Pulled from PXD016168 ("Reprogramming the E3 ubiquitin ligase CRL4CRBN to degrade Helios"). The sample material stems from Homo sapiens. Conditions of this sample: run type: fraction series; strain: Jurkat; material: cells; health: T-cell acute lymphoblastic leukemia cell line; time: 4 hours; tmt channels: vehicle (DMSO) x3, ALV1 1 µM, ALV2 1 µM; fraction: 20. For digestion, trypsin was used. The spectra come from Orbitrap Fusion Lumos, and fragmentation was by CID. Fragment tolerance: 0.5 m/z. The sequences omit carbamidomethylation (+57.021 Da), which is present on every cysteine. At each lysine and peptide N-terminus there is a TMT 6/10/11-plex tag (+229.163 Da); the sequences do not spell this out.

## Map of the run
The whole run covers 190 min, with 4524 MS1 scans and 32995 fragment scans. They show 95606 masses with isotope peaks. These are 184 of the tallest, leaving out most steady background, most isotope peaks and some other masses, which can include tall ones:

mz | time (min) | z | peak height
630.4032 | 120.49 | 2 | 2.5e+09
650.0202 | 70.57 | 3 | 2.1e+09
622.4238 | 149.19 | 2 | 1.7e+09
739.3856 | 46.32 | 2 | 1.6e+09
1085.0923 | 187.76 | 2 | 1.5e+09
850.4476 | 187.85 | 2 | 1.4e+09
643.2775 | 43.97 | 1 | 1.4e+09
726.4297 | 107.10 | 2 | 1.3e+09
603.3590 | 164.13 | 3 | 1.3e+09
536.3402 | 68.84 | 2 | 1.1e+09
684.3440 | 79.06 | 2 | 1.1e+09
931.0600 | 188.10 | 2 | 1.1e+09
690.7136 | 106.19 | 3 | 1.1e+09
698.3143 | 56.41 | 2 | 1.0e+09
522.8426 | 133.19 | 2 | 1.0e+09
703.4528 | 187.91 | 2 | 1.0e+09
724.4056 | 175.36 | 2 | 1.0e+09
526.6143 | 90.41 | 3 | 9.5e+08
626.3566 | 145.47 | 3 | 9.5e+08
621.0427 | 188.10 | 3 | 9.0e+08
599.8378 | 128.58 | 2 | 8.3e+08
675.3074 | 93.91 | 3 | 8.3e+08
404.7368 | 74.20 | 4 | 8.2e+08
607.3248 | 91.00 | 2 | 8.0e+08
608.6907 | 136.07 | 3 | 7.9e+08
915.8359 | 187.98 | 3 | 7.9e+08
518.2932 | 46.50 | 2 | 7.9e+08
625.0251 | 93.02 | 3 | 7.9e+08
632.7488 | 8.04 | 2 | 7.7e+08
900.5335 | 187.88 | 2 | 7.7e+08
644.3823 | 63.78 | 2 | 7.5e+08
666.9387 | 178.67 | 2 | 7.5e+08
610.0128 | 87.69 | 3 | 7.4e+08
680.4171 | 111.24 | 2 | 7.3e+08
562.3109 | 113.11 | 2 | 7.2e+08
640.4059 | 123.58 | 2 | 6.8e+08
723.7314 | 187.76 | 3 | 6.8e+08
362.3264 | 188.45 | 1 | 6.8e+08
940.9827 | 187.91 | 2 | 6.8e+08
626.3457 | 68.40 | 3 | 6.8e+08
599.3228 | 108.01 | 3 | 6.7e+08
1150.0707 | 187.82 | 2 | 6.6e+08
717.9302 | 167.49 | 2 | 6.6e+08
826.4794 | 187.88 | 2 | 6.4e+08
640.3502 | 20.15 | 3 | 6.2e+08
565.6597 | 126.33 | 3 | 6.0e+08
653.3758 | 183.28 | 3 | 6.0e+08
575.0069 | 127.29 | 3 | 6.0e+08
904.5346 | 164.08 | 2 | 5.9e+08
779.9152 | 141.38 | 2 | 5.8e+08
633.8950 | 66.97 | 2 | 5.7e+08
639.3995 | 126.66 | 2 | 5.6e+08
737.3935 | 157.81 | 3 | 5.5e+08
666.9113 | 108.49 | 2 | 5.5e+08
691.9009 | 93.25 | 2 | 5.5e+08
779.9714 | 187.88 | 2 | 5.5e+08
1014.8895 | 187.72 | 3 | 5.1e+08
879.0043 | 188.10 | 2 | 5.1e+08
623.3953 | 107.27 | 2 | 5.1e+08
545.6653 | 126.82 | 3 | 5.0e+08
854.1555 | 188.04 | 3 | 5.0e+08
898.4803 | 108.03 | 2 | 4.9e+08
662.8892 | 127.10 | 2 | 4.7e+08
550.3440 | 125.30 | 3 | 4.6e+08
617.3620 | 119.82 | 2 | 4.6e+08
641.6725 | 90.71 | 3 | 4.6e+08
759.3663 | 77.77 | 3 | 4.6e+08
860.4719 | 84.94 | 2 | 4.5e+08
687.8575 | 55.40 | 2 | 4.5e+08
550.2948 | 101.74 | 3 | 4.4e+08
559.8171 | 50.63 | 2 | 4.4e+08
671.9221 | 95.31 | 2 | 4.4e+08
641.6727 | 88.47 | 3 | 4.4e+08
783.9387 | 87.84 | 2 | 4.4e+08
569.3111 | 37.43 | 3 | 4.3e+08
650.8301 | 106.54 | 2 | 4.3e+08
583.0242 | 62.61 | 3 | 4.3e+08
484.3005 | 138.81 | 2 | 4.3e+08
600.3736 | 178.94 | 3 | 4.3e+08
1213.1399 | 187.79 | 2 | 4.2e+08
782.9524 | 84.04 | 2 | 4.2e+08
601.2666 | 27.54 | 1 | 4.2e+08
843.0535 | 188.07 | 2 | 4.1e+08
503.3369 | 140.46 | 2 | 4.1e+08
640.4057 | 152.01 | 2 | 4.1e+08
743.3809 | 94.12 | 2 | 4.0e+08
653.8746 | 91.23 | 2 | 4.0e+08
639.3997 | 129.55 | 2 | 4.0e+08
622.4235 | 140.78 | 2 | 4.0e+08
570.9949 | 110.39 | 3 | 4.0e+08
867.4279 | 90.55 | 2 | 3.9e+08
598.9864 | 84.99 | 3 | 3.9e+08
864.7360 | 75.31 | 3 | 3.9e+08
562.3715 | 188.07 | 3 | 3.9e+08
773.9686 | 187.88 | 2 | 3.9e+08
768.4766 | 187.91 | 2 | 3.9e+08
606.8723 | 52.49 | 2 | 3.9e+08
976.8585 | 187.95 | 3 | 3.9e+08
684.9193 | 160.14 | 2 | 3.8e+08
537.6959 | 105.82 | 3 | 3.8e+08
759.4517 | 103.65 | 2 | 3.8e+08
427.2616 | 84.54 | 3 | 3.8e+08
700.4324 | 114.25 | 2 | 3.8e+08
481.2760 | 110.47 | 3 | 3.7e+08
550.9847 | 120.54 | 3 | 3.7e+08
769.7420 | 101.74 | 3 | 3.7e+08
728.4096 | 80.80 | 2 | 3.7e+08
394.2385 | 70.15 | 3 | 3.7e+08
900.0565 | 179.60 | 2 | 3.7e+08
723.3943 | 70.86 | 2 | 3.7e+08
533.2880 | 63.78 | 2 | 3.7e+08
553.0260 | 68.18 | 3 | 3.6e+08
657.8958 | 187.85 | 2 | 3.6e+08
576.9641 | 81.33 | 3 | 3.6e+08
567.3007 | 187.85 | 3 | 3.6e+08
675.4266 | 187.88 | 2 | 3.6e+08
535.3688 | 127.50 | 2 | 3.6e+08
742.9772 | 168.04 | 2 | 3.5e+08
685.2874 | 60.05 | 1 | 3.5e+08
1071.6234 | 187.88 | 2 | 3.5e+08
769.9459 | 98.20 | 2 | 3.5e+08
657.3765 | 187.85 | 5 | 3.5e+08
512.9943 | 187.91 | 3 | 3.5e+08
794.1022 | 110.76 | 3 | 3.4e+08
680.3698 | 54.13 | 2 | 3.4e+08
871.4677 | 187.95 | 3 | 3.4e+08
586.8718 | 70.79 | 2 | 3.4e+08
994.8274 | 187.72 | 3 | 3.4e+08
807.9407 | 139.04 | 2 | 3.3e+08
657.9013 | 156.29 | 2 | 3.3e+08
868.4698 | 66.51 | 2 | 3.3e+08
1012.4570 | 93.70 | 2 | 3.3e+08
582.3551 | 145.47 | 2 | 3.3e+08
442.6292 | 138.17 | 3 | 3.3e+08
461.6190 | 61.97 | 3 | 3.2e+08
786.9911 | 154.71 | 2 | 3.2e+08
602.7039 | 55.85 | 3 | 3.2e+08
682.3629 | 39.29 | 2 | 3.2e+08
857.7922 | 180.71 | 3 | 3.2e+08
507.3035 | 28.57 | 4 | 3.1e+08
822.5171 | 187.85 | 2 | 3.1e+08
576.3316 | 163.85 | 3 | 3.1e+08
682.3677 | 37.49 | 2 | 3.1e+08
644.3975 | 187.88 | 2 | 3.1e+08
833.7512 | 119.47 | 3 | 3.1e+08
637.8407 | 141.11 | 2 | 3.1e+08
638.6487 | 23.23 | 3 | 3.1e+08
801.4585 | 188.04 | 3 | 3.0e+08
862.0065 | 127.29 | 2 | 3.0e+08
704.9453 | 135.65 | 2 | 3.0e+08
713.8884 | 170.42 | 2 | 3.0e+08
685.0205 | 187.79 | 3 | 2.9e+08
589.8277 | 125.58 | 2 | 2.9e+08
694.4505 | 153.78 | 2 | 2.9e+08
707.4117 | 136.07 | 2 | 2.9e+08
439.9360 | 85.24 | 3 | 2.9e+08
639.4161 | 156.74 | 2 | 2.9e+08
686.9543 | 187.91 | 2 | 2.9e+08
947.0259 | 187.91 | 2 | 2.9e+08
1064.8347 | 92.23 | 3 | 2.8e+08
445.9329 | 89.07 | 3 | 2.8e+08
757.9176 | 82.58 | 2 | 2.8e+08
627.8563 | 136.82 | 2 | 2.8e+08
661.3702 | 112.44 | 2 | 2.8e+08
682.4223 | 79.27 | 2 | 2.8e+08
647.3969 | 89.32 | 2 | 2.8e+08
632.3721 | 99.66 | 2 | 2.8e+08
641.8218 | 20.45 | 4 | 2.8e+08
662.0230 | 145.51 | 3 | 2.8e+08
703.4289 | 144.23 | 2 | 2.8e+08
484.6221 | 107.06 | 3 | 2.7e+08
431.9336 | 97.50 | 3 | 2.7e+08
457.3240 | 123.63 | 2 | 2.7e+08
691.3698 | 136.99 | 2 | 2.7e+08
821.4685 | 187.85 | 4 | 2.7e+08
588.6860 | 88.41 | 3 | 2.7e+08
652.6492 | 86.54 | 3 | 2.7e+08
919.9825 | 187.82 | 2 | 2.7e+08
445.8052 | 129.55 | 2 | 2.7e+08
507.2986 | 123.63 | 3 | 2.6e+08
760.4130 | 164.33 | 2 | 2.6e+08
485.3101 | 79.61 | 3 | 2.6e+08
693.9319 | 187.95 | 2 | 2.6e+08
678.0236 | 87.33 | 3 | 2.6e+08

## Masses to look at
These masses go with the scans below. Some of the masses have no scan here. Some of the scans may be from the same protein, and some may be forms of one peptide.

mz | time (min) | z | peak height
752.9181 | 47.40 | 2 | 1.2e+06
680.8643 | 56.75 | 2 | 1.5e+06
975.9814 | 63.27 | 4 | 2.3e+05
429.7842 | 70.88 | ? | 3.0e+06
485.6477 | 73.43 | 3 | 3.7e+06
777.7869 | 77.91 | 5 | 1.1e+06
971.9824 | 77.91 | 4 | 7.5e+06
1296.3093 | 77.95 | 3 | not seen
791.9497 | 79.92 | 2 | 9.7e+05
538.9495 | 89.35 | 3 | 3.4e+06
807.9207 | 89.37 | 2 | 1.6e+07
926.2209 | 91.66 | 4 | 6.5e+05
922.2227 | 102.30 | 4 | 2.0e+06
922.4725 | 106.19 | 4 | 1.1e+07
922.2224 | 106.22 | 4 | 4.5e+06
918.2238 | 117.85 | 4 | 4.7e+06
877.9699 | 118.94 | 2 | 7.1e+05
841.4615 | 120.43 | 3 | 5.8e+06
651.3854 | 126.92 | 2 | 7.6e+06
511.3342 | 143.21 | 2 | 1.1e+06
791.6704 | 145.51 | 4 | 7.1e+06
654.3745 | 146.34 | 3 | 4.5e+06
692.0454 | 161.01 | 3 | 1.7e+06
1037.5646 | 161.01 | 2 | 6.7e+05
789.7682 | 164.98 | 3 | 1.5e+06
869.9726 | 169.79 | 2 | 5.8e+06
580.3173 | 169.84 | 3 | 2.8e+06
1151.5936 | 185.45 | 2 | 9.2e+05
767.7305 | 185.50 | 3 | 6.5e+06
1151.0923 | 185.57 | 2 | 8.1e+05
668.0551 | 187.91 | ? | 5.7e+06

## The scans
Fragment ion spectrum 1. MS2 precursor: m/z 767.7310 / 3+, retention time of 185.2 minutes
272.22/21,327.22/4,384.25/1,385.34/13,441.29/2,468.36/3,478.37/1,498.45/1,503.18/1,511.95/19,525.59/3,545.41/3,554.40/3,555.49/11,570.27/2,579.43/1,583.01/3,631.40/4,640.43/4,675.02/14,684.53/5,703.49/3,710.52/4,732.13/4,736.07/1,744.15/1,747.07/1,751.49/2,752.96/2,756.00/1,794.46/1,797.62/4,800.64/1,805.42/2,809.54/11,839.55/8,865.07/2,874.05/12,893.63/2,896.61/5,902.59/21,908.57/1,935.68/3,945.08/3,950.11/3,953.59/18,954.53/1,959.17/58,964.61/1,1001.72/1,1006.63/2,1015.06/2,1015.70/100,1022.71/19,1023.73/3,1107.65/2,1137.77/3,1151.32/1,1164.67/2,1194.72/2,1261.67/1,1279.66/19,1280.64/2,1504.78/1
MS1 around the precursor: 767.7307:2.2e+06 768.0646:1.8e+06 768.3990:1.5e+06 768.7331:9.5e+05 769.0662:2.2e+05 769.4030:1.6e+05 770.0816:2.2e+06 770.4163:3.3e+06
Marked peaks: 272.22: y(2) | 385.34: y(3) | 478.37: b(2) | 511.95: y(9)(2+) | 554.40: b(9)(2+) | 555.49: y(5) | 579.43: b(3) | 583.01: b(10)(2+) | 631.40: b(11)-18(2+) | 640.43: b(11)(2+) | 675.02: y(13)(2+) | 684.53: y(6) | 703.49: y(14)(2+) | 710.52: b(4) | 732.13: y(15)(2+) | 752.96: b(13)(2+) | 797.62: y(7) | 809.54: b(14)(2+) | 839.55: b(5) | 865.07: b(15)-18(2+) | 874.05: b(15)(2+) | 896.61: b(6) | 902.59: b(16)(2+) | 935.68: b(7)-18 | 950.11: b(17)-18(2+) | 953.59: b(7) | 954.53: b(7) iso1 | 959.17: b(17)(2+) | 1015.70: b(18)(2+) | 1022.71: y(9) | 1023.73: y(9) iso1 | 1107.65: b(9) | 1137.77: y(10) | 1164.67: b(10) | 1194.72: y(11) | 1279.66: b(11) | 1280.64: b(11) iso1 | 1504.78: b(13)
Top candidate: TFTMEGGPGGDPQLEGLIPR
Probability correct: 99%
Source protein: Kinesin-like protein KIFC1 (KIFC1, Q9BW19)

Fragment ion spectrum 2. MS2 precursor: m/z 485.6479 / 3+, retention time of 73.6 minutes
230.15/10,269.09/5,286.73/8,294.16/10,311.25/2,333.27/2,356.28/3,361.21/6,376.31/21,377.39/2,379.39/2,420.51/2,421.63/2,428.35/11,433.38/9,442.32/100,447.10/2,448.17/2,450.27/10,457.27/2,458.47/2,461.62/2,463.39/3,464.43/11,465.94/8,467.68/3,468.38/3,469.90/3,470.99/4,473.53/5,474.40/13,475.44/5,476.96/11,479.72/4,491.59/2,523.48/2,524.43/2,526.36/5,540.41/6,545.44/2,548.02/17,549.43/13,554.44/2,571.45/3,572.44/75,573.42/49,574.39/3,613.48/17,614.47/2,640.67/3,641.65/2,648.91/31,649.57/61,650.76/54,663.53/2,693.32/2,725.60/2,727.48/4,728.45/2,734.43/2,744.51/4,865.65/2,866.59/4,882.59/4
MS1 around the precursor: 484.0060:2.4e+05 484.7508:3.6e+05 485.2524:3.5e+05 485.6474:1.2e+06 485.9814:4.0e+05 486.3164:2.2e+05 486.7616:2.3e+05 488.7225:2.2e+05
Marked peaks: 286.73: y(3)(2+) | 333.27: a(1) | 361.21: b(1) | 376.31: y(1) | 377.39: y(1) iso1 | 433.38: b(6)-18(2+) or y(6)-17(2+) | 474.40: b(2) | 540.41: b(8)(2+) | 548.02: y(8)(2+) | 572.44: y(3) | 727.48: b(5) | 866.59: b(6)-17 | 882.59: y(6)
Top candidate: MLVPGRPVK
Probability correct: 99%
Source protein: DmX-like protein 2 (DMXL2, Q8TDJ6)

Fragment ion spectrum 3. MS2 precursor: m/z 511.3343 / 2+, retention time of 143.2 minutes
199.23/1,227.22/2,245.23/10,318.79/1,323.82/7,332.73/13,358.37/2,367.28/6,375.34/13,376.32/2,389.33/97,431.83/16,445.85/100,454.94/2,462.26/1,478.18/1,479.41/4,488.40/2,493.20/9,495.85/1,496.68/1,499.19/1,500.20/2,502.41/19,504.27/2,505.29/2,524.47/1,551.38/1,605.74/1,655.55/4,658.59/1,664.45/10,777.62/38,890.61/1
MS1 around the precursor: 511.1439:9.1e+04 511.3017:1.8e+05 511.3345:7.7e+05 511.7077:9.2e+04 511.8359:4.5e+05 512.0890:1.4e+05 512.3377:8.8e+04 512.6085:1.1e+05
Marked peaks: 245.23: y(2) | 323.82: b(4)-18(2+) | 332.73: b(4)(2+) | 358.37: y(3) | 367.28: b(1) | 389.33: b(5)(2+) | 445.85: b(6)(2+) | 502.41: p-18(2+) | 655.55: y(6) | 664.45: b(4) | 777.62: b(5) | 890.61: b(6)
Top candidate: HPSLILL
Probability correct: 50%
Could also be: HPSLLLL, 50%
Mass alone cannot separate the I and L versions.
Source protein: Fanconi anemia core complex-associated protein 100 (FAAP100, Q0VG06) (or a close relative)

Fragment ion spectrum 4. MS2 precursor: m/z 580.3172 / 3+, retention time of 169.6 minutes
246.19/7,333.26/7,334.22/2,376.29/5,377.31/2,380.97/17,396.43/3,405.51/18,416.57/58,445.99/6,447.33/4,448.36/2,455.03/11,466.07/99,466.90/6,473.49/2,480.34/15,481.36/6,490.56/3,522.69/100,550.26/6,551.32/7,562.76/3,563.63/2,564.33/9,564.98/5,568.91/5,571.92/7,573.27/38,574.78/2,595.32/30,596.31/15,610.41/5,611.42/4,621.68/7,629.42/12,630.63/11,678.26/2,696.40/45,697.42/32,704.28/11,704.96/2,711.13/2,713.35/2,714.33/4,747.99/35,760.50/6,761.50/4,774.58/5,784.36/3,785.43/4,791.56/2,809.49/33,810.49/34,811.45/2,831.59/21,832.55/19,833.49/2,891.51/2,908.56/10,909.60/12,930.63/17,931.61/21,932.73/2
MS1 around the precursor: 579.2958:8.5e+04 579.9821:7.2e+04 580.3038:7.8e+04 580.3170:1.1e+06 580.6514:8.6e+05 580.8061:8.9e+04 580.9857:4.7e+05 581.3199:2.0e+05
Marked peaks: 246.19: y(2) | 333.26: y(3) | 380.97: b(5)(2+) | 405.51: y(7)(2+) | 455.03: y(8)(2+) | 466.07: b(7)(2+) | 480.34: y(4) | 522.69: b(8)(2+) | 573.27: b(9)(2+) | 595.32: y(5) | 596.31: y(5) iso1 | 629.42: b(4) | 696.40: y(6) | 704.28: b(11)(2+) | 760.50: b(5) | 809.49: y(7) | 831.59: b(6) | 908.56: y(8) | 930.63: b(7)
Top candidate: LATNMAVITDFSAR
Probability correct: 99%
Source protein: Vacuolar protein sorting-associated protein 51 homolog (VPS51, Q9UID3)

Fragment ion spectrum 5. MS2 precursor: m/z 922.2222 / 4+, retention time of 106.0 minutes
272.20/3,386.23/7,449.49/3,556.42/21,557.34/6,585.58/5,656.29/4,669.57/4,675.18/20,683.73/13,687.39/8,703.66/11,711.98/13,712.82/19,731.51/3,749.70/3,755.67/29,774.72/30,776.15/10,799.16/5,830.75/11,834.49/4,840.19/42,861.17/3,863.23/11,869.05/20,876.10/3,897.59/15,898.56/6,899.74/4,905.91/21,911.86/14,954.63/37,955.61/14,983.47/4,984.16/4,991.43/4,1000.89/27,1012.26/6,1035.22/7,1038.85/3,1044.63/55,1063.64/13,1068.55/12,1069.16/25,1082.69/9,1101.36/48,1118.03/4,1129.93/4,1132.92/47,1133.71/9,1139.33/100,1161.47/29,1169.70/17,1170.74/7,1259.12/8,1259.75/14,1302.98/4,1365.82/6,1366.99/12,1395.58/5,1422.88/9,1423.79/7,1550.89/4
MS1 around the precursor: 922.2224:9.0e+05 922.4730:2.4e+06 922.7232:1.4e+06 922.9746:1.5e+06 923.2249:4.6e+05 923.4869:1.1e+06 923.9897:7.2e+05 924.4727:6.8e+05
Marked peaks: 272.20: y(2) | 386.23: y(3) | 449.49: y(8)(2+) | 556.42: y(5) | 557.34: y(5) iso1 | 585.58: y(11)(2+) | 675.18: b(19)(3+) | 683.73: y(13)(2+) | 687.39: y(6) | 711.98: y(14)(2+) | 712.82: b(20)(3+) | 755.67: b(21)(3+) | 774.72: b(22)(3+) | 776.15: y(15)(2+) | 799.16: b(14)(2+) | 840.19: b(24)(3+) | 861.17: y(17)(2+) | 869.05: b(25)(3+) | 876.10: b(16)(2+) | 897.59: y(8) | 898.56: y(8) iso1 | 911.86: b(26)(3+) | 954.63: y(9) | 955.61: y(9) iso1 | 983.47: b(18)(2+) | 1000.89: b(29)(3+) | 1012.26: b(19)(2+) | 1044.63: b(30)(3+) | 1063.64: b(31)(3+) | 1068.55: b(20)(2+) | 1082.69: y(10) | 1101.36: b(32)(3+) | 1132.92: b(21)(2+) | 1139.33: b(33)(3+) | 1161.47: b(22)(2+) | 1169.70: y(11) | 1170.74: y(11) iso1 | 1259.12: b(24)(2+) | 1302.98: b(25)(2+) | 1365.82: y(13) | 1366.99: b(26)(2+) | 1395.58: b(27)(2+) | 1422.88: y(14) | 1423.79: y(14) iso1 | 1550.89: y(15)
Top candidate: GM(ox)QGPPHPHGIQGGPGSQGIQGPVSQGPLMGLNPR
Probability correct: 99%
Source protein: pre-mRNA 3' end processing protein WDR33 (WDR33, Q9C0J8)

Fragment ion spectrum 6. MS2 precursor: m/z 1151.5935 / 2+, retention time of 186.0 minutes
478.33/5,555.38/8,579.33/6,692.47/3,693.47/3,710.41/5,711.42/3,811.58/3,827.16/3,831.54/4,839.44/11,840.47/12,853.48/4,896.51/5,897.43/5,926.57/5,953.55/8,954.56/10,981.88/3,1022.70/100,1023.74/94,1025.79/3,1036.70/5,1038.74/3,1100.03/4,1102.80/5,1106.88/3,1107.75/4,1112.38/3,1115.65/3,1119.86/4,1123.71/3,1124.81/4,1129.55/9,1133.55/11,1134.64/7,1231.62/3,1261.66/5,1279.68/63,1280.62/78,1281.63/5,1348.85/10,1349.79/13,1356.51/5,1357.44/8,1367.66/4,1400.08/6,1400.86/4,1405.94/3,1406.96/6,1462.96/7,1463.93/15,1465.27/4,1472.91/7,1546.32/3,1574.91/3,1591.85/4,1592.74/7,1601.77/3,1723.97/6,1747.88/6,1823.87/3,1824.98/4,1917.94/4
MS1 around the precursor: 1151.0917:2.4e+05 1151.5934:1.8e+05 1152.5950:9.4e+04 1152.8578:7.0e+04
Marked peaks: 478.33: b(2) | 555.38: y(5) | 579.33: b(3) | 692.47: b(4)-18 | 710.41: b(4) | 811.58: a(5) | 839.44: b(5) | 896.51: b(6) | 926.57: y(8) | 953.55: b(7) | 1022.70: a(8) | 1107.75: b(9) | 1261.66: b(11)-18 | 1279.68: b(11) | 1348.85: a(12) | 1349.79: y(13) | 1406.96: y(14) | 1463.93: y(15) | 1574.91: y(16)-18 | 1592.74: y(16) | 1601.77: b(14)-17 | 1723.97: y(17) | 1747.88: b(15) | 1824.98: y(18) | 1917.94: b(17)
Top candidate: TFTMEGGPGGDPQ(deam)LEGLIPR
Probability correct: 50%
Could also be: TFTMEGGPGGDPQLEGLIPR as its M+1 isotope, 40%
The 1 Da shift has two readings: isotope or deamidation.
Source protein: Kinesin-like protein KIFC1 (KIFC1, Q9BW19)

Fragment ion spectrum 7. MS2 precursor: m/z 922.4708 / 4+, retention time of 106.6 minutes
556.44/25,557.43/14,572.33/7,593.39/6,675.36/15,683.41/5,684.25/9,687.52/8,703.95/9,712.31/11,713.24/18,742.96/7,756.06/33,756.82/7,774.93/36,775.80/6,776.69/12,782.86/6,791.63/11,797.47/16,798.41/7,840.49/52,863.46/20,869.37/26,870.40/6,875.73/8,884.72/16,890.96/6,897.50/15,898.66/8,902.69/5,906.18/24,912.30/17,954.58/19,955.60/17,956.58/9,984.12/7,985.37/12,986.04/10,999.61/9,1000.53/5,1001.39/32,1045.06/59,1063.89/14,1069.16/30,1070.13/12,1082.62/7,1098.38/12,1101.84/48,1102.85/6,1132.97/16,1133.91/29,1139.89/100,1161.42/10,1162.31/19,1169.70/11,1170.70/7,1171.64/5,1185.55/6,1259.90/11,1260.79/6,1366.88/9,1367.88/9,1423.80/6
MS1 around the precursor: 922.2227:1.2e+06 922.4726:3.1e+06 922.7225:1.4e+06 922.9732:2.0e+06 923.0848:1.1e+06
Marked peaks: 556.44: y(5) | 593.39: b(9)(2+) | 683.41: y(13)(2+) | 687.52: y(6) | 713.24: b(20)(3+) | 756.06: b(21)(3+) | 774.93: b(22)(3+) | 797.47: b(6)-17 | 798.41: b(6)-17 iso1 | 840.49: b(24)(3+) | 869.37: b(25)(3+) | 897.50: y(8) | 898.66: y(8) iso1 | 954.58: y(9) | 984.12: b(18)(2+) | 1063.89: b(31)(3+) | 1069.16: b(20)(2+) | 1082.62: y(10) | 1132.97: b(21)(2+) | 1161.42: b(22)(2+) | 1169.70: y(11) | 1170.70: y(11) iso1 | 1185.55: b(9) | 1259.90: b(24)(2+)
Top candidate: GM(ox)Q(deam)GPPHPHGIQGGPGSQGIQGPVSQGPLMGLNPR
Probability correct: 45%
Could also be: GM(ox)QGPPHPHGIQGGPGSQ(deam)GIQGPVSQGPLMGLNPR, 20%; GM(ox)QGPPHPHGIQGGPGSQGIQGPVSQGPLMGLNPR as its M+1 isotope, 10%; GM(ox)QGPPHPHGIQ(deam)GGPGSQGIQGPVSQGPLMGLNPR, 10%
Source protein: pre-mRNA 3' end processing protein WDR33 (WDR33, Q9C0J8)

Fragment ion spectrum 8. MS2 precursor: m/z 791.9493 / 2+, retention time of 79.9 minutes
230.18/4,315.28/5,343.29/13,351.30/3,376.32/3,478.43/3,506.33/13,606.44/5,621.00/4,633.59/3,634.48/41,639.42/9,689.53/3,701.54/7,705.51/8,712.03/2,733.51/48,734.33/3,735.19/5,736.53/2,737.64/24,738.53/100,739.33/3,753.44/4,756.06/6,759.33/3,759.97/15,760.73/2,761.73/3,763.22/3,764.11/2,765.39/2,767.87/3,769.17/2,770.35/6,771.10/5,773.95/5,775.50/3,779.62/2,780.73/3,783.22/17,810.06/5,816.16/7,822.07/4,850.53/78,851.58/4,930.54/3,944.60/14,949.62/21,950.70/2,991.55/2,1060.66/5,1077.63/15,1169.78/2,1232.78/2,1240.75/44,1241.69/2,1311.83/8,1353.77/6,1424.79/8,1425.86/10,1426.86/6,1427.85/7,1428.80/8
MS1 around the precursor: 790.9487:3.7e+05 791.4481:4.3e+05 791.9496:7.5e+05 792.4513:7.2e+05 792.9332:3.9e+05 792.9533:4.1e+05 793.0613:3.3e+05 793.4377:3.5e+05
Marked peaks: 315.28: a(1) | 343.29: y(3) or b(1) | 478.43: a(2) | 506.33: b(2) | 606.44: a(3) | 634.48: b(3) | 639.42: y(6) | 705.51: a(4) | 733.51: b(4) | 734.33: b(4) iso1 | 736.53: y(7)-17 | 753.44: y(7) | 783.22: p-18(2+) | 850.53: y(8) | 851.58: y(8) iso1 | 944.60: b(6) | 949.62: y(9) | 950.70: y(9) iso1 | 1060.66: y(10)-17 | 1077.63: y(10) | 1169.78: b(8) | 1240.75: y(11) | 1241.69: y(11) iso1 | 1311.83: b(10)
Top candidate: LYQVPNPQAAPR
Probability correct: 99%
Source protein: Enhancer of filamentation 1 (NEDD9, Q14511)

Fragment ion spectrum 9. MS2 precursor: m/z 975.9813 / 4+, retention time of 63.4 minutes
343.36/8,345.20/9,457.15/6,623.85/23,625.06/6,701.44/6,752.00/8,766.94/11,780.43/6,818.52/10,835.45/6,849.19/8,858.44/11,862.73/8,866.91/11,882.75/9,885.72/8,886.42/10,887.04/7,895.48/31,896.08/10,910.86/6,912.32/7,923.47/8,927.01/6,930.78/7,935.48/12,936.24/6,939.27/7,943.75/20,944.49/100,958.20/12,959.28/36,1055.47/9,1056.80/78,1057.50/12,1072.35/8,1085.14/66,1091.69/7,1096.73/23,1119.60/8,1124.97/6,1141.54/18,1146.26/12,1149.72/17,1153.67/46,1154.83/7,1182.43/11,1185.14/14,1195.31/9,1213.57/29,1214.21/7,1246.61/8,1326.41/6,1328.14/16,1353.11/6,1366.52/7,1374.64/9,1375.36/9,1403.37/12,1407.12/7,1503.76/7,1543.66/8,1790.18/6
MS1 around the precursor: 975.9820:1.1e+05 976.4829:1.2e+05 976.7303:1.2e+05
Marked peaks: 343.36: y(3) | 623.85: y(12)(2+) | 818.52: y(16)(2+) | 895.48: b(17)(2+) | 959.28: y(19)(2+) | 1056.80: y(21)(2+) | 1085.14: y(22)(2+) | 1096.73: b(9) | 1141.54: y(23)(2+) | 1149.72: y(11) | 1153.67: b(10) | 1154.83: b(10) iso1 | 1185.14: y(24)(2+) | 1213.57: y(25)(2+) | 1246.61: y(12) | 1326.41: y(27)(2+) | 1328.14: b(26)(2+) | 1374.64: y(28)(2+) | 1403.37: y(29)(2+) | 1790.18: b(17)
Top candidate: GPPGSQSQQGPPQGSLGPPPQGGM(ox)QGPPGPQGQQNPAR
Probability correct: 90%
Source protein: pre-mRNA 3' end processing protein WDR33 (WDR33, Q9C0J8)

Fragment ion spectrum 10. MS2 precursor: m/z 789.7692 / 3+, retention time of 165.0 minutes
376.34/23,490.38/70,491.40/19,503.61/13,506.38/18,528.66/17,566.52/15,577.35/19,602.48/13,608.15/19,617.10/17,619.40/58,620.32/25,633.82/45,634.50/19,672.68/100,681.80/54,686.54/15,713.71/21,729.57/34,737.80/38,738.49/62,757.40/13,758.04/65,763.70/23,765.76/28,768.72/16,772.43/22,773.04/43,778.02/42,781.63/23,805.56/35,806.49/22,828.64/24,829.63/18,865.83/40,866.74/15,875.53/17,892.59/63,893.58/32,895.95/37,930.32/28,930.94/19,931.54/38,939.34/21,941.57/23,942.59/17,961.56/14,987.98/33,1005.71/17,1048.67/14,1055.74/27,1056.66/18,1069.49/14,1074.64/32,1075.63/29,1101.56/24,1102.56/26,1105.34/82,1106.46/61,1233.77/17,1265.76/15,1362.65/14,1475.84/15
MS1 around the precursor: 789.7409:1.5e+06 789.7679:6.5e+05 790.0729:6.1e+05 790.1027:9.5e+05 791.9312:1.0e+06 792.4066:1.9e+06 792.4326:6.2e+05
Marked peaks: 506.38: b(2) | 528.66: y(9)(2+) | 577.35: b(3) | 633.82: y(11)(2+) | 634.50: b(4) | 686.54: y(4) | 713.71: y(12)(2+) or b(11)(2+) | 757.40: y(5) | 781.63: b(5) | 805.56: b(13)(2+) | 828.64: y(6) | 895.95: y(15)(2+) | 930.94: y(16)(2+) | 941.57: y(7) or b(6) | 987.98: y(17)(2+) | 1055.74: y(9) | 1056.66: y(9) iso1 | 1101.56: b(7) | 1265.76: y(11)
Top candidate: YLAGFCCPLGGLAAGKPR as its M+1 isotope
Probability correct: 99%
Source protein: Fanconi anemia core complex-associated protein 100 (FAAP100, Q0VG06)

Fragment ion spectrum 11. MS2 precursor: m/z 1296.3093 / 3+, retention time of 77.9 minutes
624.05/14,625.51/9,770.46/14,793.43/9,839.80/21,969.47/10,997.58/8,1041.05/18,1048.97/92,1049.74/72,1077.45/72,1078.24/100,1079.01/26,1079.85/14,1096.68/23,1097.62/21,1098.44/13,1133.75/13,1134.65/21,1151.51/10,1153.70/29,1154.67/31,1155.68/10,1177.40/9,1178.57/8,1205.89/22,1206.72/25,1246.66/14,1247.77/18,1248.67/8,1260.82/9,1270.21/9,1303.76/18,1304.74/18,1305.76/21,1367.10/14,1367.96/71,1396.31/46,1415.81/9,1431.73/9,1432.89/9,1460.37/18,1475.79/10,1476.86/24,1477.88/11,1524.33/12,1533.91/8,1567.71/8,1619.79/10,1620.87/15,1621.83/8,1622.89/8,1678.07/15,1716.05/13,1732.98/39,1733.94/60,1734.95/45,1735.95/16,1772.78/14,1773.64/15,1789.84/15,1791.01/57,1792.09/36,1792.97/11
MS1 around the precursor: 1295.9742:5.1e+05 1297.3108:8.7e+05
Marked peaks: 624.05: y(12)(2+) | 625.51: b(5) | 770.46: y(7) | 1041.05: b(20)(2+) | 1048.97: y(21)(2+) | 1077.45: y(22)(2+) | 1096.68: b(9) | 1097.62: b(9) iso1 | 1133.75: y(23)(2+) or b(22)(2+) | 1153.70: b(10) | 1177.40: y(24)(2+) | 1205.89: y(25)(2+) | 1246.66: y(12) | 1260.82: y(26)-18(2+) | 1303.76: y(13) | 1304.74: y(13) iso1 | 1367.10: y(28)(2+) | 1431.73: y(14) | 1432.89: y(14) iso1 | 1475.79: b(13) | 1619.79: y(16) or b(15) | 1732.98: b(16) | 1789.84: b(17) | 1791.01: y(37)-18(2+)
Top candidate: GPPGSQSQQGPPQGSLGPPPQGGMQGPPGPQGQQNPAR as its M+2 isotope
Probability correct: 45%
Could also be: GPPGSQSQQGPPQGSLGPPPQGGMQ(deam)GPPGPQGQQNPAR as its M+1 isotope, 20%; GPPGSQSQQGPPQGSLGPPPQGGMQGPPGPQ(deam)GQQNPAR as its M+1 isotope, 10%; GPPGSQSQQGPPQGSLGPPPQGGMQGPPGPQGQQN(deam)PAR as its M+1 isotope, 5%
The 1 Da shift has two readings: isotope or deamidation.
Source protein: pre-mRNA 3' end processing protein WDR33 (WDR33, Q9C0J8), if the peptide is right

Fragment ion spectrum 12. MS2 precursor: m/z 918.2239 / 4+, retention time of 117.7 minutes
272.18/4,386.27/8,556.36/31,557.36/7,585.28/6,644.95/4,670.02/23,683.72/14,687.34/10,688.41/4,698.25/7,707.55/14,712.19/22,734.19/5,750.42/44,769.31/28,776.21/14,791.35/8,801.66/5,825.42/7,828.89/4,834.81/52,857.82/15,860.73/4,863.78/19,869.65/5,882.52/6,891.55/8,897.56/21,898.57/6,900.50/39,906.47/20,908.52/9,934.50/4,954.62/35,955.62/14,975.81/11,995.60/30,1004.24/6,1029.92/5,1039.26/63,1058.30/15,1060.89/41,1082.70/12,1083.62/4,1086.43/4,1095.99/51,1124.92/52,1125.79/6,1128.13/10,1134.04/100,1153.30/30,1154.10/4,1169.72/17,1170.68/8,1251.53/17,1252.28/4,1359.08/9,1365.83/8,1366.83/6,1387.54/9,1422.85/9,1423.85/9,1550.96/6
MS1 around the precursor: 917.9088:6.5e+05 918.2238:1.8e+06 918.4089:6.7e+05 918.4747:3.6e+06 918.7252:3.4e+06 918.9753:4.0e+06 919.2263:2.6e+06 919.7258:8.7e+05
Relative to scan 5, this peptide measures about 15.99 Da lighter. Recurring here: that scan's y(10), y(11), y(13), y(13)(2+), y(14), y(14)(2+), y(15) and y(15)(2+). Shifted by that mass, divided by the ion's charge: that scan's b(18)(2+) to 975.81, b(19)(2+) to 1004.24, b(20)(2+) to 1060.89, b(20)(3+) to 707.55, b(21)(2+) to 1124.92.
Marked peaks: 272.18: y(2) | 386.27: y(3) | 556.36: y(5) | 557.36: y(5) iso1 | 670.02: b(11)(2+) or b(19)(3+) | 683.72: y(13)(2+) | 687.34: y(6) | 688.41: y(6) iso1 | 707.55: b(20)(3+) | 712.19: y(14)(2+) | 734.19: b(12)(2+) | 750.42: b(21)(3+) | 769.31: b(22)(3+) | 776.21: y(15)(2+) | 801.66: b(23)(3+) | 834.81: b(24)(3+) | 863.78: b(25)(3+) | 897.56: y(8) | 898.57: y(8) iso1 | 906.47: b(26)(3+) or a(7) | 934.50: b(7) | 954.62: y(9) | 955.62: y(9) iso1 | 975.81: b(18)(2+) | 1004.24: b(19)(2+) | 1039.26: b(30)(3+) | 1058.30: b(31)(3+) | 1060.89: b(20)(2+) | 1082.70: y(10) | 1083.62: y(10) iso1 | 1095.99: b(32)(3+) | 1124.92: b(21)(2+) | 1134.04: b(33)(3+) | 1153.30: b(22)(2+) | 1169.72: y(11) | 1170.68: y(11) iso1 | 1251.53: b(24)(2+) or y(26)(2+) | 1359.08: b(26)(2+) | 1365.83: y(13) | 1366.83: y(13) iso1 | 1387.54: b(27)(2+) | 1422.85: y(14) | 1423.85: y(14) iso1 | 1550.96: y(15)
Top candidate: GMQGPPHPHGIQGGPGSQGIQGPVSQGPLMGLNPR
Probability correct: 99%
Source protein: pre-mRNA 3' end processing protein WDR33 (WDR33, Q9C0J8)

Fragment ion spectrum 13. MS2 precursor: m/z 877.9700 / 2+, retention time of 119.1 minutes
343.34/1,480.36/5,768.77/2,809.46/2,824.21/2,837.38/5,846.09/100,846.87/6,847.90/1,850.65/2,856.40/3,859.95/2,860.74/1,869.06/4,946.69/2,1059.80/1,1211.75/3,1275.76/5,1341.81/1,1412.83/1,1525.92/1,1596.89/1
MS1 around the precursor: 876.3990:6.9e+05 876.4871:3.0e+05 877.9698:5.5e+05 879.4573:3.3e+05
Marked peaks: 343.34: b(1) | 480.36: y(4) | 869.06: p-18(2+) | 946.69: b(7) | 1059.80: b(8) | 1275.76: b(10) | 1341.81: y(12) | 1412.83: y(13)
Top candidate: LATNM(ox)AVITDFSAR
Probability correct: 90%
Source protein: Vacuolar protein sorting-associated protein 51 homolog (VPS51, Q9UID3)

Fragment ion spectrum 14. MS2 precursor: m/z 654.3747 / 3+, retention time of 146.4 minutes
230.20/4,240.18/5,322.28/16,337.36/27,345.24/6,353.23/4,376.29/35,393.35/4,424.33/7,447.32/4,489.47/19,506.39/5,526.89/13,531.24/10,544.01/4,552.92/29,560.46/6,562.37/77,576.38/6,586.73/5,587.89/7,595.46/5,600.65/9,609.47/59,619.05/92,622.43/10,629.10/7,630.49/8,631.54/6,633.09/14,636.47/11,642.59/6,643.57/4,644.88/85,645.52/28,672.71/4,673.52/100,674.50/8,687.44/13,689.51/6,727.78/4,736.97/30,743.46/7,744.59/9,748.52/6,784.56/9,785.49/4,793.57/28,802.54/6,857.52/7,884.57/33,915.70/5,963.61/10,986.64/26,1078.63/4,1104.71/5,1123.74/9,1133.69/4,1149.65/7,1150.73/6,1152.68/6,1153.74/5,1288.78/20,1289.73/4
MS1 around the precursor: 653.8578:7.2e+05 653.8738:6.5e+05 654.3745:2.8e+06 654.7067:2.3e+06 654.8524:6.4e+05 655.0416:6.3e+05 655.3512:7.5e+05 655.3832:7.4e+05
Marked peaks: 337.36: y(4)(2+) | 376.29: y(1) | 489.47: y(2) | 560.46: y(3) | 600.65: b(8)-18(2+) | 609.47: b(8)(2+) | 644.88: b(9)(2+) | 673.52: y(4) | 674.50: y(4) iso1 | 736.97: b(11)(2+) | 744.59: y(5) | 784.56: b(12)-18(2+) | 793.57: b(12)(2+) | 1288.78: b(9) | 1289.73: b(9) iso1
Top candidate: CPVLSRDCALAIK
Probability correct: 95%
Source protein: BMP-binding endothelial regulator protein (BMPER, Q8N8U9)

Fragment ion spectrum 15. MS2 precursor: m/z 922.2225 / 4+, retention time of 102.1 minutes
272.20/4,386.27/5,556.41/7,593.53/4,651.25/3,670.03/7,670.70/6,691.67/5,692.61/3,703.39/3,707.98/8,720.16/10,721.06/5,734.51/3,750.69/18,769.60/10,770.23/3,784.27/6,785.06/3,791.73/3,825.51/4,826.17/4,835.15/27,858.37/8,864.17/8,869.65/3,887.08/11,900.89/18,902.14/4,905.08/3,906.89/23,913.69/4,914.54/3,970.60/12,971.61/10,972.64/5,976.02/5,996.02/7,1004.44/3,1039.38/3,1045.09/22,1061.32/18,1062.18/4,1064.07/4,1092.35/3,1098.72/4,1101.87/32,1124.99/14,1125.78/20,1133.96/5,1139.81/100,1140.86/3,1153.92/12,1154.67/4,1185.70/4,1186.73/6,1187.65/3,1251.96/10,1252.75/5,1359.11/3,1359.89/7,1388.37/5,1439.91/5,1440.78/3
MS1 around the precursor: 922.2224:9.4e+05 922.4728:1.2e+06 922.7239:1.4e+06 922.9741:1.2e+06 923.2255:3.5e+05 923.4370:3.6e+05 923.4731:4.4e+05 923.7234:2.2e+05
The same precursor as scan 5, but 4 min earlier. A modification may sit on another residue here, which would move the fragments between the two sites. Shared peaks include that scan's y(2), y(3) and y(5).
Marked peaks: 272.20: y(2) | 386.27: y(3) | 556.41: y(5) | 703.39: y(6) | 720.16: y(14)(2+) | 913.69: y(8) | 970.60: y(9) | 1098.72: y(10) | 1101.87: y(23)-18(2+) | 1124.99: b(21)(2+) | 1185.70: y(11)
Top candidate: GMQGPPHPHGIQGGPGSQGIQGPVSQGPLM(ox)GLNPR
Probability correct: 90%
Source protein: pre-mRNA 3' end processing protein WDR33 (WDR33, Q9C0J8)

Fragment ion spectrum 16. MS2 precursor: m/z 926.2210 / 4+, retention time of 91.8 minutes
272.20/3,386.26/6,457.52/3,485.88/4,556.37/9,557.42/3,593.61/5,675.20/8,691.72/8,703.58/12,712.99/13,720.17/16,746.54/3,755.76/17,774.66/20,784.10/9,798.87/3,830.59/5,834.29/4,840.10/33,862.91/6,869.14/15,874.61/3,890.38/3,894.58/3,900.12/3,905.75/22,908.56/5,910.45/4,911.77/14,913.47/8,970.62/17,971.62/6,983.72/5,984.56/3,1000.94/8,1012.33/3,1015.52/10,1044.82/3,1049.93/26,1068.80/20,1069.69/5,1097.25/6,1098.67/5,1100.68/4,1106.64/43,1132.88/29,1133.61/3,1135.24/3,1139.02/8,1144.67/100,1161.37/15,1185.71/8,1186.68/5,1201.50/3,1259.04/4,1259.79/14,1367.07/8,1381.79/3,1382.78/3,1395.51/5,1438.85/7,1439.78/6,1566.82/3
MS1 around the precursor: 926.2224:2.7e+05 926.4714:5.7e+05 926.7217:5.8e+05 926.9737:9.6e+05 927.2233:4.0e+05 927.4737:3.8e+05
Relative to scan 15, this peptide measures about 15.99 Da heavier. The peaks in common include that scan's y(3), y(5), y(6), y(8), y(9), y(10), y(11) and y(14)(2+). Moved by the same mass, divided by the ion's charge: scan 15's b(21)(2+) to 1132.88.
Marked peaks: 272.20: y(2) | 386.26: y(3) | 457.52: y(8)(2+) | 485.88: y(9)(2+) | 556.37: y(5) | 557.42: y(5) iso1 | 691.72: y(13)(2+) | 703.58: y(6) | 712.99: b(20)(3+) | 720.17: y(14)(2+) | 755.76: b(21)(3+) | 774.66: b(22)(3+) | 784.10: y(15)(2+) | 840.10: b(24)(3+) | 869.14: y(17)(2+) | 911.77: b(26)(3+) | 913.47: y(8) | 970.62: y(9) | 971.62: y(9) iso1 | 983.72: b(18)(2+) | 1012.33: b(19)(2+) | 1049.93: b(30)(3+) | 1068.80: b(20)(2+) | 1098.67: y(10) | 1106.64: b(32)(3+) | 1132.88: b(21)(2+) | 1144.67: b(33)(3+) | 1161.37: b(22)(2+) | 1185.71: y(11) | 1186.68: y(11) iso1 | 1367.07: b(26)(2+) | 1381.79: y(13) | 1382.78: y(13) iso1 | 1395.51: b(27)(2+) | 1438.85: y(14) | 1439.78: y(14) iso1 | 1566.82: y(15)
Top candidate: GM(ox)QGPPHPHGIQGGPGSQGIQGPVSQGPLM(ox)GLNPR
Probability correct: 90%
Source protein: pre-mRNA 3' end processing protein WDR33 (WDR33, Q9C0J8)

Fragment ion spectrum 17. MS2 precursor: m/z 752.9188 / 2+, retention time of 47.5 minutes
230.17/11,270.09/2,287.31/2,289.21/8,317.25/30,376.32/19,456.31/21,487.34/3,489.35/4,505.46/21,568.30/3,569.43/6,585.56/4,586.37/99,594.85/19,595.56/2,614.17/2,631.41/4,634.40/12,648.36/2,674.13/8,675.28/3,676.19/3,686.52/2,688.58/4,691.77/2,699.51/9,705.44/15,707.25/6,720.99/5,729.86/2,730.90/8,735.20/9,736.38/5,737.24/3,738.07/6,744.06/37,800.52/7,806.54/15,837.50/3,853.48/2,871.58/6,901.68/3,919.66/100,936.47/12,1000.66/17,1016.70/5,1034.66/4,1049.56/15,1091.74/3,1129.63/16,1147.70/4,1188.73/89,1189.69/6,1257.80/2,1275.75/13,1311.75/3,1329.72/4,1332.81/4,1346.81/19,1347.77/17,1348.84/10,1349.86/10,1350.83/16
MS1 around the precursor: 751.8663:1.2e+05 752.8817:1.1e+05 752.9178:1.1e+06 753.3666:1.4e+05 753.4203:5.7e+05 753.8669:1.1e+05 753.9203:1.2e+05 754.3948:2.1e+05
Marked peaks: 289.21: a(1) | 317.25: b(1) | 376.32: y(1) | 487.34: y(2)-18 | 505.46: y(2) | 568.30: b(4)-18 | 586.37: b(4) | 594.85: y(9)(2+) | 634.40: y(3) | 699.51: b(5) | 705.44: y(4) | 744.06: p-18(2+) | 800.52: b(6) | 806.54: y(5) | 853.48: b(7)-18 | 871.58: b(7) | 901.68: y(6)-18 | 919.66: y(6) | 1000.66: b(8) | 1016.70: y(7)-18 | 1034.66: y(7) | 1091.74: y(8) | 1129.63: b(9) | 1188.73: y(9) | 1189.69: y(9) iso1
Top candidate: SPGDLTAEEK
Probability correct: 99%
Source protein: ATP-dependent DNA helicase Q4 (RECQL4, O94761)

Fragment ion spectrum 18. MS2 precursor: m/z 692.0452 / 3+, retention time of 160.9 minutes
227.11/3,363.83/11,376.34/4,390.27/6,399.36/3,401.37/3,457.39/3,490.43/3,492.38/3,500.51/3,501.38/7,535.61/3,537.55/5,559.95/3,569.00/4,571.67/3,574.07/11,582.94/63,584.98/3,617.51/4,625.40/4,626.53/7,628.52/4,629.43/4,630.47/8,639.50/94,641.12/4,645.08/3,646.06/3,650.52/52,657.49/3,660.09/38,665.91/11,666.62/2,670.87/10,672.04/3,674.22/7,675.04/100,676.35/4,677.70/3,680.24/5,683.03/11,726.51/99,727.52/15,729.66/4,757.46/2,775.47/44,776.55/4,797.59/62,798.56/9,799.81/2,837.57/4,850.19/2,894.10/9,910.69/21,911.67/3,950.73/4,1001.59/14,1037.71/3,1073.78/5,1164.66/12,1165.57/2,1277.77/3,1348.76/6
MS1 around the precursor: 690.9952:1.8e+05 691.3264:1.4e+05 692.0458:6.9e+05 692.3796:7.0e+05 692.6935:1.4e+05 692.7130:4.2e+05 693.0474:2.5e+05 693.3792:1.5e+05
Marked peaks: 363.83: y(6)(2+) | 399.36: y(7)(2+) | 401.37: y(3) | 457.39: b(2) | 500.51: y(4) | 537.55: y(9)(2+) | 574.07: b(8)-18(2+) | 582.94: b(8)(2+) | 617.51: b(3) | 630.47: b(9)-18(2+) | 639.50: b(9)(2+) | 650.52: y(11)(2+) | 657.49: b(4)-17 | 665.91: b(10)-18(2+) | 675.04: b(10)(2+) | 726.51: y(6) | 727.52: y(6) iso1 | 729.66: y(13)(2+) | 757.46: b(5)-18 | 775.47: b(5) | 776.55: b(5) iso1 | 797.59: y(7) | 798.56: y(7) iso1 | 837.57: b(13)(2+) | 894.10: b(14)(2+) | 910.69: y(8) | 911.67: y(8) iso1 | 950.73: b(15)(2+) | 1001.59: b(7) | 1073.78: y(9) | 1164.66: b(8) | 1165.57: b(8) iso1 | 1277.77: b(9) | 1348.76: b(10)
Top candidate: QVCGTPEYIAPEVILR
Probability correct: 99%
Source protein: Microtubule-associated serine/threonine-protein kinase 2 (MAST2, Q6P0Q8) (or a close relative)

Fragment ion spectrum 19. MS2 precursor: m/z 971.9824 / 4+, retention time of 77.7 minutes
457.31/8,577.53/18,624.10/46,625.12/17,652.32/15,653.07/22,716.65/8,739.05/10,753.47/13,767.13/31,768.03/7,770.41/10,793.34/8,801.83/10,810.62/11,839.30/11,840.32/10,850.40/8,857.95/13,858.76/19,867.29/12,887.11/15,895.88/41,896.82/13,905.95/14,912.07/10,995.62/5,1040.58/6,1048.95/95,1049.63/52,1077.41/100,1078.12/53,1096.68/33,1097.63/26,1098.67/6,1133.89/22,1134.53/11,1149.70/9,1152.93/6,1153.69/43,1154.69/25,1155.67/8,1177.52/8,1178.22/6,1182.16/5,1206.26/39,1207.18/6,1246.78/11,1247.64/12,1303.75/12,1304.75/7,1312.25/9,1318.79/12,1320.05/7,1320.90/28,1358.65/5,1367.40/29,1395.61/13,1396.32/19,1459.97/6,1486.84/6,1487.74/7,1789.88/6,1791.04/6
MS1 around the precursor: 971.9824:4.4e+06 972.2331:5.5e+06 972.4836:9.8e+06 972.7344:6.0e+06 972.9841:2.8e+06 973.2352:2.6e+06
Compared with scan 9, this peptide measures about 16.00 Da lighter. Recurring here: that scan's b(9), b(10), b(17), b(17)(2+), y(11), y(12) and y(12)(2+). Shifted by that mass, divided by the ion's charge: scan 9's y(21)(2+) to 1048.95, y(22)(2+) to 1077.41, y(24)(2+) to 1177.52, y(29)(2+) to 1395.61.
Marked peaks: 457.31: y(4) | 577.53: b(10)(2+) | 624.10: y(12)(2+) | 652.32: y(13)(2+) | 716.65: y(14)(2+) | 753.47: b(6) | 767.13: b(14)(2+) | 770.41: y(7) | 810.62: y(16)(2+) or b(15)(2+) | 839.30: y(17)(2+) | 867.29: b(16)(2+) | 895.88: b(17)(2+) | 995.62: y(9) | 1048.95: y(21)(2+) | 1077.41: y(22)(2+) | 1096.68: b(9) | 1097.63: b(9) iso1 | 1133.89: b(22)(2+) or y(23)(2+) | 1149.70: y(11) | 1153.69: b(10) | 1154.69: b(10) iso1 | 1177.52: y(24)(2+) | 1246.78: y(12) | 1303.75: y(13) | 1304.75: y(13) iso1 | 1395.61: y(29)(2+) | 1789.88: b(17) | 1791.04: b(17) iso1
Top candidate: GPPGSQSQQGPPQGSLGPPPQGGMQGPPGPQGQQNPAR
Probability correct: 90%
Source protein: pre-mRNA 3' end processing protein WDR33 (WDR33, Q9C0J8)

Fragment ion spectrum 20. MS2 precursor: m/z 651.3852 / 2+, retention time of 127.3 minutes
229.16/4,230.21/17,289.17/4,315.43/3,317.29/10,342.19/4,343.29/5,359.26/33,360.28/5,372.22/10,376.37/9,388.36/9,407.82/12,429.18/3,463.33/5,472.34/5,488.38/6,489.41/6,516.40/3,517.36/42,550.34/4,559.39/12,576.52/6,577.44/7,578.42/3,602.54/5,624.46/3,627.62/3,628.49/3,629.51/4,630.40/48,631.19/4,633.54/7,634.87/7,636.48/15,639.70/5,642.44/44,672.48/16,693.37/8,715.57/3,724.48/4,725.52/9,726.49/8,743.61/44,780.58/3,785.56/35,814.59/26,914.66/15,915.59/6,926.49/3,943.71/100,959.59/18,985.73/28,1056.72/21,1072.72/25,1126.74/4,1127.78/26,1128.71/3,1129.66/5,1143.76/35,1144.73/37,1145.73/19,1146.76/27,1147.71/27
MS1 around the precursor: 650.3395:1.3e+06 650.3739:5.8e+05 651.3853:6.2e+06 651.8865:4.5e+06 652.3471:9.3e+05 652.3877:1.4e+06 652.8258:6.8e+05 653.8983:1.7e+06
Marked peaks: 229.16: y(2)-17 | 317.29: b(1) | 359.26: y(3) | 388.36: b(2) | 488.38: y(4) | 517.36: b(3) | 559.39: y(5) | 602.54: a(4) | 630.40: b(4) | 642.44: p-18(2+) | 672.48: y(6) | 715.57: a(5) | 725.52: b(5)-18 | 743.61: b(5) | 785.56: y(7) | 814.59: b(6) | 914.66: y(8) | 943.71: b(7) | 985.73: y(9) | 1056.72: b(8) | 1127.78: b(9) | 1128.71: b(9) iso1
Top candidate: SAEILAEIAR
Probability correct: 99%
Source protein: Anamorsin (CIAPIN1, Q6FI81)

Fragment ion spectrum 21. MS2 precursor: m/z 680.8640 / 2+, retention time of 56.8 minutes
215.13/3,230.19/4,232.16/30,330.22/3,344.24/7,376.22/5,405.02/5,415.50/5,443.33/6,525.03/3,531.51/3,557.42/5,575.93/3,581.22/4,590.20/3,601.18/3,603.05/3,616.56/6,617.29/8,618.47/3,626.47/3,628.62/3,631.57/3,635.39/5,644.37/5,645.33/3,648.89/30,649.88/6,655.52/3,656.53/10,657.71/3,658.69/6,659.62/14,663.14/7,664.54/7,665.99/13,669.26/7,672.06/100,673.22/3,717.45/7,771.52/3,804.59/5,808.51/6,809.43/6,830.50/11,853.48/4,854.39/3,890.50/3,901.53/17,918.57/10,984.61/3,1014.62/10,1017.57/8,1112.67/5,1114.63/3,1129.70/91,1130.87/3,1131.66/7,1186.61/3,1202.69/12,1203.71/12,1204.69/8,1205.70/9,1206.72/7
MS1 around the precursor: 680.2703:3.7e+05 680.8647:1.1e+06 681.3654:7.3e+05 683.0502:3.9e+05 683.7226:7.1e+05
Marked peaks: 215.13: y(2)-17 | 232.16: y(2) | 330.22: y(3)-17 | 344.24: b(1) | 443.33: b(2) | 557.42: b(3) | 626.47: y(6)-18 | 644.37: y(6) | 672.06: p-18(2+) | 717.45: b(4) | 804.59: y(7) | 830.50: b(5) | 901.53: b(6) | 918.57: y(8) | 1014.62: b(7) | 1017.57: y(9) | 1112.67: b(8)-17 | 1129.70: b(8) | 1130.87: b(8) iso1 | 1186.61: b(9)
Top candidate: NVNCLALDGR
Probability correct: 99%
Source protein: Quinone oxidoreductase PIG3 (TP53I3, Q53FA7)

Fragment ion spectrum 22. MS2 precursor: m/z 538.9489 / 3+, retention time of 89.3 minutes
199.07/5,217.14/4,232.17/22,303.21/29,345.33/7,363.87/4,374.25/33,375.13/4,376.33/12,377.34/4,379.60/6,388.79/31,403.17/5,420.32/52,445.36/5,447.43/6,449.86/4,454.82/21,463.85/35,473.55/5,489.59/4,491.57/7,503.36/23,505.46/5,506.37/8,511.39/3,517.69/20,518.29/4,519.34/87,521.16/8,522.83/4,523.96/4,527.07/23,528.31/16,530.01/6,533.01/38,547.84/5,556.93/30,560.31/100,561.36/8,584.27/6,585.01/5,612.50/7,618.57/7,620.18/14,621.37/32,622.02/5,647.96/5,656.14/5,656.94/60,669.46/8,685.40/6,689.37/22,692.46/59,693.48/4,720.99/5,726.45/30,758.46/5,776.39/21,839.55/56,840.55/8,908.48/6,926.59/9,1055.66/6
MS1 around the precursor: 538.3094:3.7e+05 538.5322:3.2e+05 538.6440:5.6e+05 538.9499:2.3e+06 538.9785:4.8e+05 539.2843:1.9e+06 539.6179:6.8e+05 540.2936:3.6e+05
Marked peaks: 232.17: y(2) | 303.21: y(3) | 345.33: y(7)(2+) | 374.25: y(4) | 375.13: y(4) iso1 | 388.79: y(8)(2+) | 420.32: b(5)(2+) | 445.36: y(9)(2+) | 454.82: b(6)-18(2+) | 463.85: b(6)(2+) | 503.36: y(5) | 506.37: b(2) | 519.34: b(7)-18(2+) | 533.01: p-18(3+) | 547.84: b(8)-18(2+) | 556.93: b(8)(2+) | 560.31: y(6) | 561.36: y(6) iso1 | 621.37: b(9)(2+) | 647.96: b(10)-18(2+) | 656.94: b(10)(2+) | 669.46: b(3) | 689.37: y(7) | 692.46: b(11)(2+) | 720.99: b(12)(2+) | 726.45: b(4) | 776.39: y(8) | 839.55: b(5) | 840.55: b(5) iso1 | 926.59: b(6) | 1055.66: b(7)
Top candidate: LYYGLSEGEAAGR
Probability correct: 99%
Source protein: Vacuolar protein sorting-associated protein 51 homolog (VPS51, Q9UID3)

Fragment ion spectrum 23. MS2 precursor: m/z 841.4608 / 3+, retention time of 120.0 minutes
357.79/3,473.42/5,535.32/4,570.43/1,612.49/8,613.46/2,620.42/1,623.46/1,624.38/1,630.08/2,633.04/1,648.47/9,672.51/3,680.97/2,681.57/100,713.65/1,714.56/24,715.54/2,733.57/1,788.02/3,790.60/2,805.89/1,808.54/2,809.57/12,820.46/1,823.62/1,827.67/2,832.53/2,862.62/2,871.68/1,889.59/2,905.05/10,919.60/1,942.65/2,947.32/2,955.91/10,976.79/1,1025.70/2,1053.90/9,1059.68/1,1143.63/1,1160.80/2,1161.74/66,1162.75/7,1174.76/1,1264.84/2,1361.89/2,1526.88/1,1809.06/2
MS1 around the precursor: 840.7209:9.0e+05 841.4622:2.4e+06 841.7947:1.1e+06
Marked peaks: 357.79: y(5)(2+) | 473.42: y(2) | 630.08: b(10)(2+) | 672.51: y(11)-18(2+) | 681.57: y(11)(2+) | 714.56: y(5) | 733.57: b(4) | 809.57: y(6)-18 | 862.62: b(5) | 905.05: b(15)(2+) | 919.60: b(6) | 1161.74: b(9) | 1162.75: b(9) iso1 | 1264.84: y(10) | 1361.89: y(11) | 1809.06: b(15)
Top candidate: LQVYEGGGQPPPQDLPGSPK
Probability correct: 99%
Source protein: Kinesin-like protein KIF18B (KIF18B, Q86Y91)

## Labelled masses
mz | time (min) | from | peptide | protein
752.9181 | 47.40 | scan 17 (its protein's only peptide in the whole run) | SPGDLTAEEK | RECQL4 (rests on one peptide)
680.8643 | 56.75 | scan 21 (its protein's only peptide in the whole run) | NVNCLALDGR | TP53I3 (rests on one peptide)
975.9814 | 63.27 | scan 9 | GPPGSQSQQGPPQGSLGPPPQGGM(ox)QGPPGPQGQQNPAR | WDR33
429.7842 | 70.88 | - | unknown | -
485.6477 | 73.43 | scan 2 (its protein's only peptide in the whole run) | MLVPGRPVK | DMXL2 (rests on one peptide)
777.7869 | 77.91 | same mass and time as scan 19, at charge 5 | GPPGSQSQQGPPQGSLGPPPQGGMQGPPGPQGQQNPAR | WDR33
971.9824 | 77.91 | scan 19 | GPPGSQSQQGPPQGSLGPPPQGGMQGPPGPQGQQNPAR | WDR33
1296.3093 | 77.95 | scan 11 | GPPGSQSQQGPPQGSLGPPPQGGMQGPPGPQGQQNPAR as its M+2 isotope (only a guess) | WDR33, if the peptide is right
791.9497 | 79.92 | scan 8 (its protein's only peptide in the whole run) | LYQVPNPQAAPR | NEDD9 (rests on one peptide)
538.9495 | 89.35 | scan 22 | LYYGLSEGEAAGR | VPS51
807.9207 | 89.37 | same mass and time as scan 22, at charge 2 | LYYGLSEGEAAGR | VPS51
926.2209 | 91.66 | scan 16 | GM(ox)QGPPHPHGIQGGPGSQGIQGPVSQGPLM(ox)GLNPR | WDR33
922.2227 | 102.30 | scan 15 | GMQGPPHPHGIQGGPGSQGIQGPVSQGPLM(ox)GLNPR | WDR33
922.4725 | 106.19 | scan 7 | GM(ox)Q(deam)GPPHPHGIQGGPGSQGIQGPVSQGPLMGLNPR (modification uncertain) | WDR33
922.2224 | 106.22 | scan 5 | GM(ox)QGPPHPHGIQGGPGSQGIQGPVSQGPLMGLNPR | WDR33
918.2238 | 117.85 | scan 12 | GMQGPPHPHGIQGGPGSQGIQGPVSQGPLMGLNPR | WDR33
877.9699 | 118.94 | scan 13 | LATNM(ox)AVITDFSAR | VPS51
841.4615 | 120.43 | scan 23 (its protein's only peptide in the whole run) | LQVYEGGGQPPPQDLPGSPK | KIF18B (rests on one peptide)
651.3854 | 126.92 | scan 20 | SAEILAEIAR | CIAPIN1
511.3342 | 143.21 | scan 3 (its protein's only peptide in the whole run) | HPSLILL (I or L uncertain) | FAAP100 (or a close relative) (rests on one peptide)
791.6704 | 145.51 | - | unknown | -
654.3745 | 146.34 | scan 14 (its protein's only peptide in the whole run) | CPVLSRDCALAIK | BMPER (rests on one peptide)
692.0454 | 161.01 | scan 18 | QVCGTPEYIAPEVILR | MAST2 (or a close relative)
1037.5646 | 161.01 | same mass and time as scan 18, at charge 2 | QVCGTPEYIAPEVILR | MAST2 (or a close relative)
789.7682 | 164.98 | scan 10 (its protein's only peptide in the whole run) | YLAGFCCPLGGLAAGKPR as its M+1 isotope | FAAP100 (rests on one peptide)
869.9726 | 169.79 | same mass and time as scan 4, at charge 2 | LATNMAVITDFSAR | VPS51
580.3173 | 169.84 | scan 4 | LATNMAVITDFSAR | VPS51
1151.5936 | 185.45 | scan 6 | TFTMEGGPGGDPQ(deam)LEGLIPR (uncertain) | KIFC1
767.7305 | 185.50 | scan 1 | TFTMEGGPGGDPQLEGLIPR | KIFC1
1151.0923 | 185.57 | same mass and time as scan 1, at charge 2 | TFTMEGGPGGDPQLEGLIPR | KIFC1
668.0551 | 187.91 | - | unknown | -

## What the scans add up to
- Scans 3 and 10: 2 peptides of Fanconi anemia core complex-associated protein 100 (FAAP100, Q0VG06). These scans cover residues 10-27 and 875-881 of its 881 residues. 1 of the peptides could also come from a close relative.
- Scans 4, 13 and 22: 2 peptides of Vacuolar protein sorting-associated protein 51 homolog (VPS51, Q9UID3). These scans cover residues 39-51 and 139-152 of its 782 residues.
- Scans 5, 7, 9, 12, 15, 16 and 19: 2 peptides of pre-mRNA 3' end processing protein WDR33 (WDR33, Q9C0J8). These scans cover residues 748-782 and 854-891 of its 1336 residues. Scan 11 may belong here too.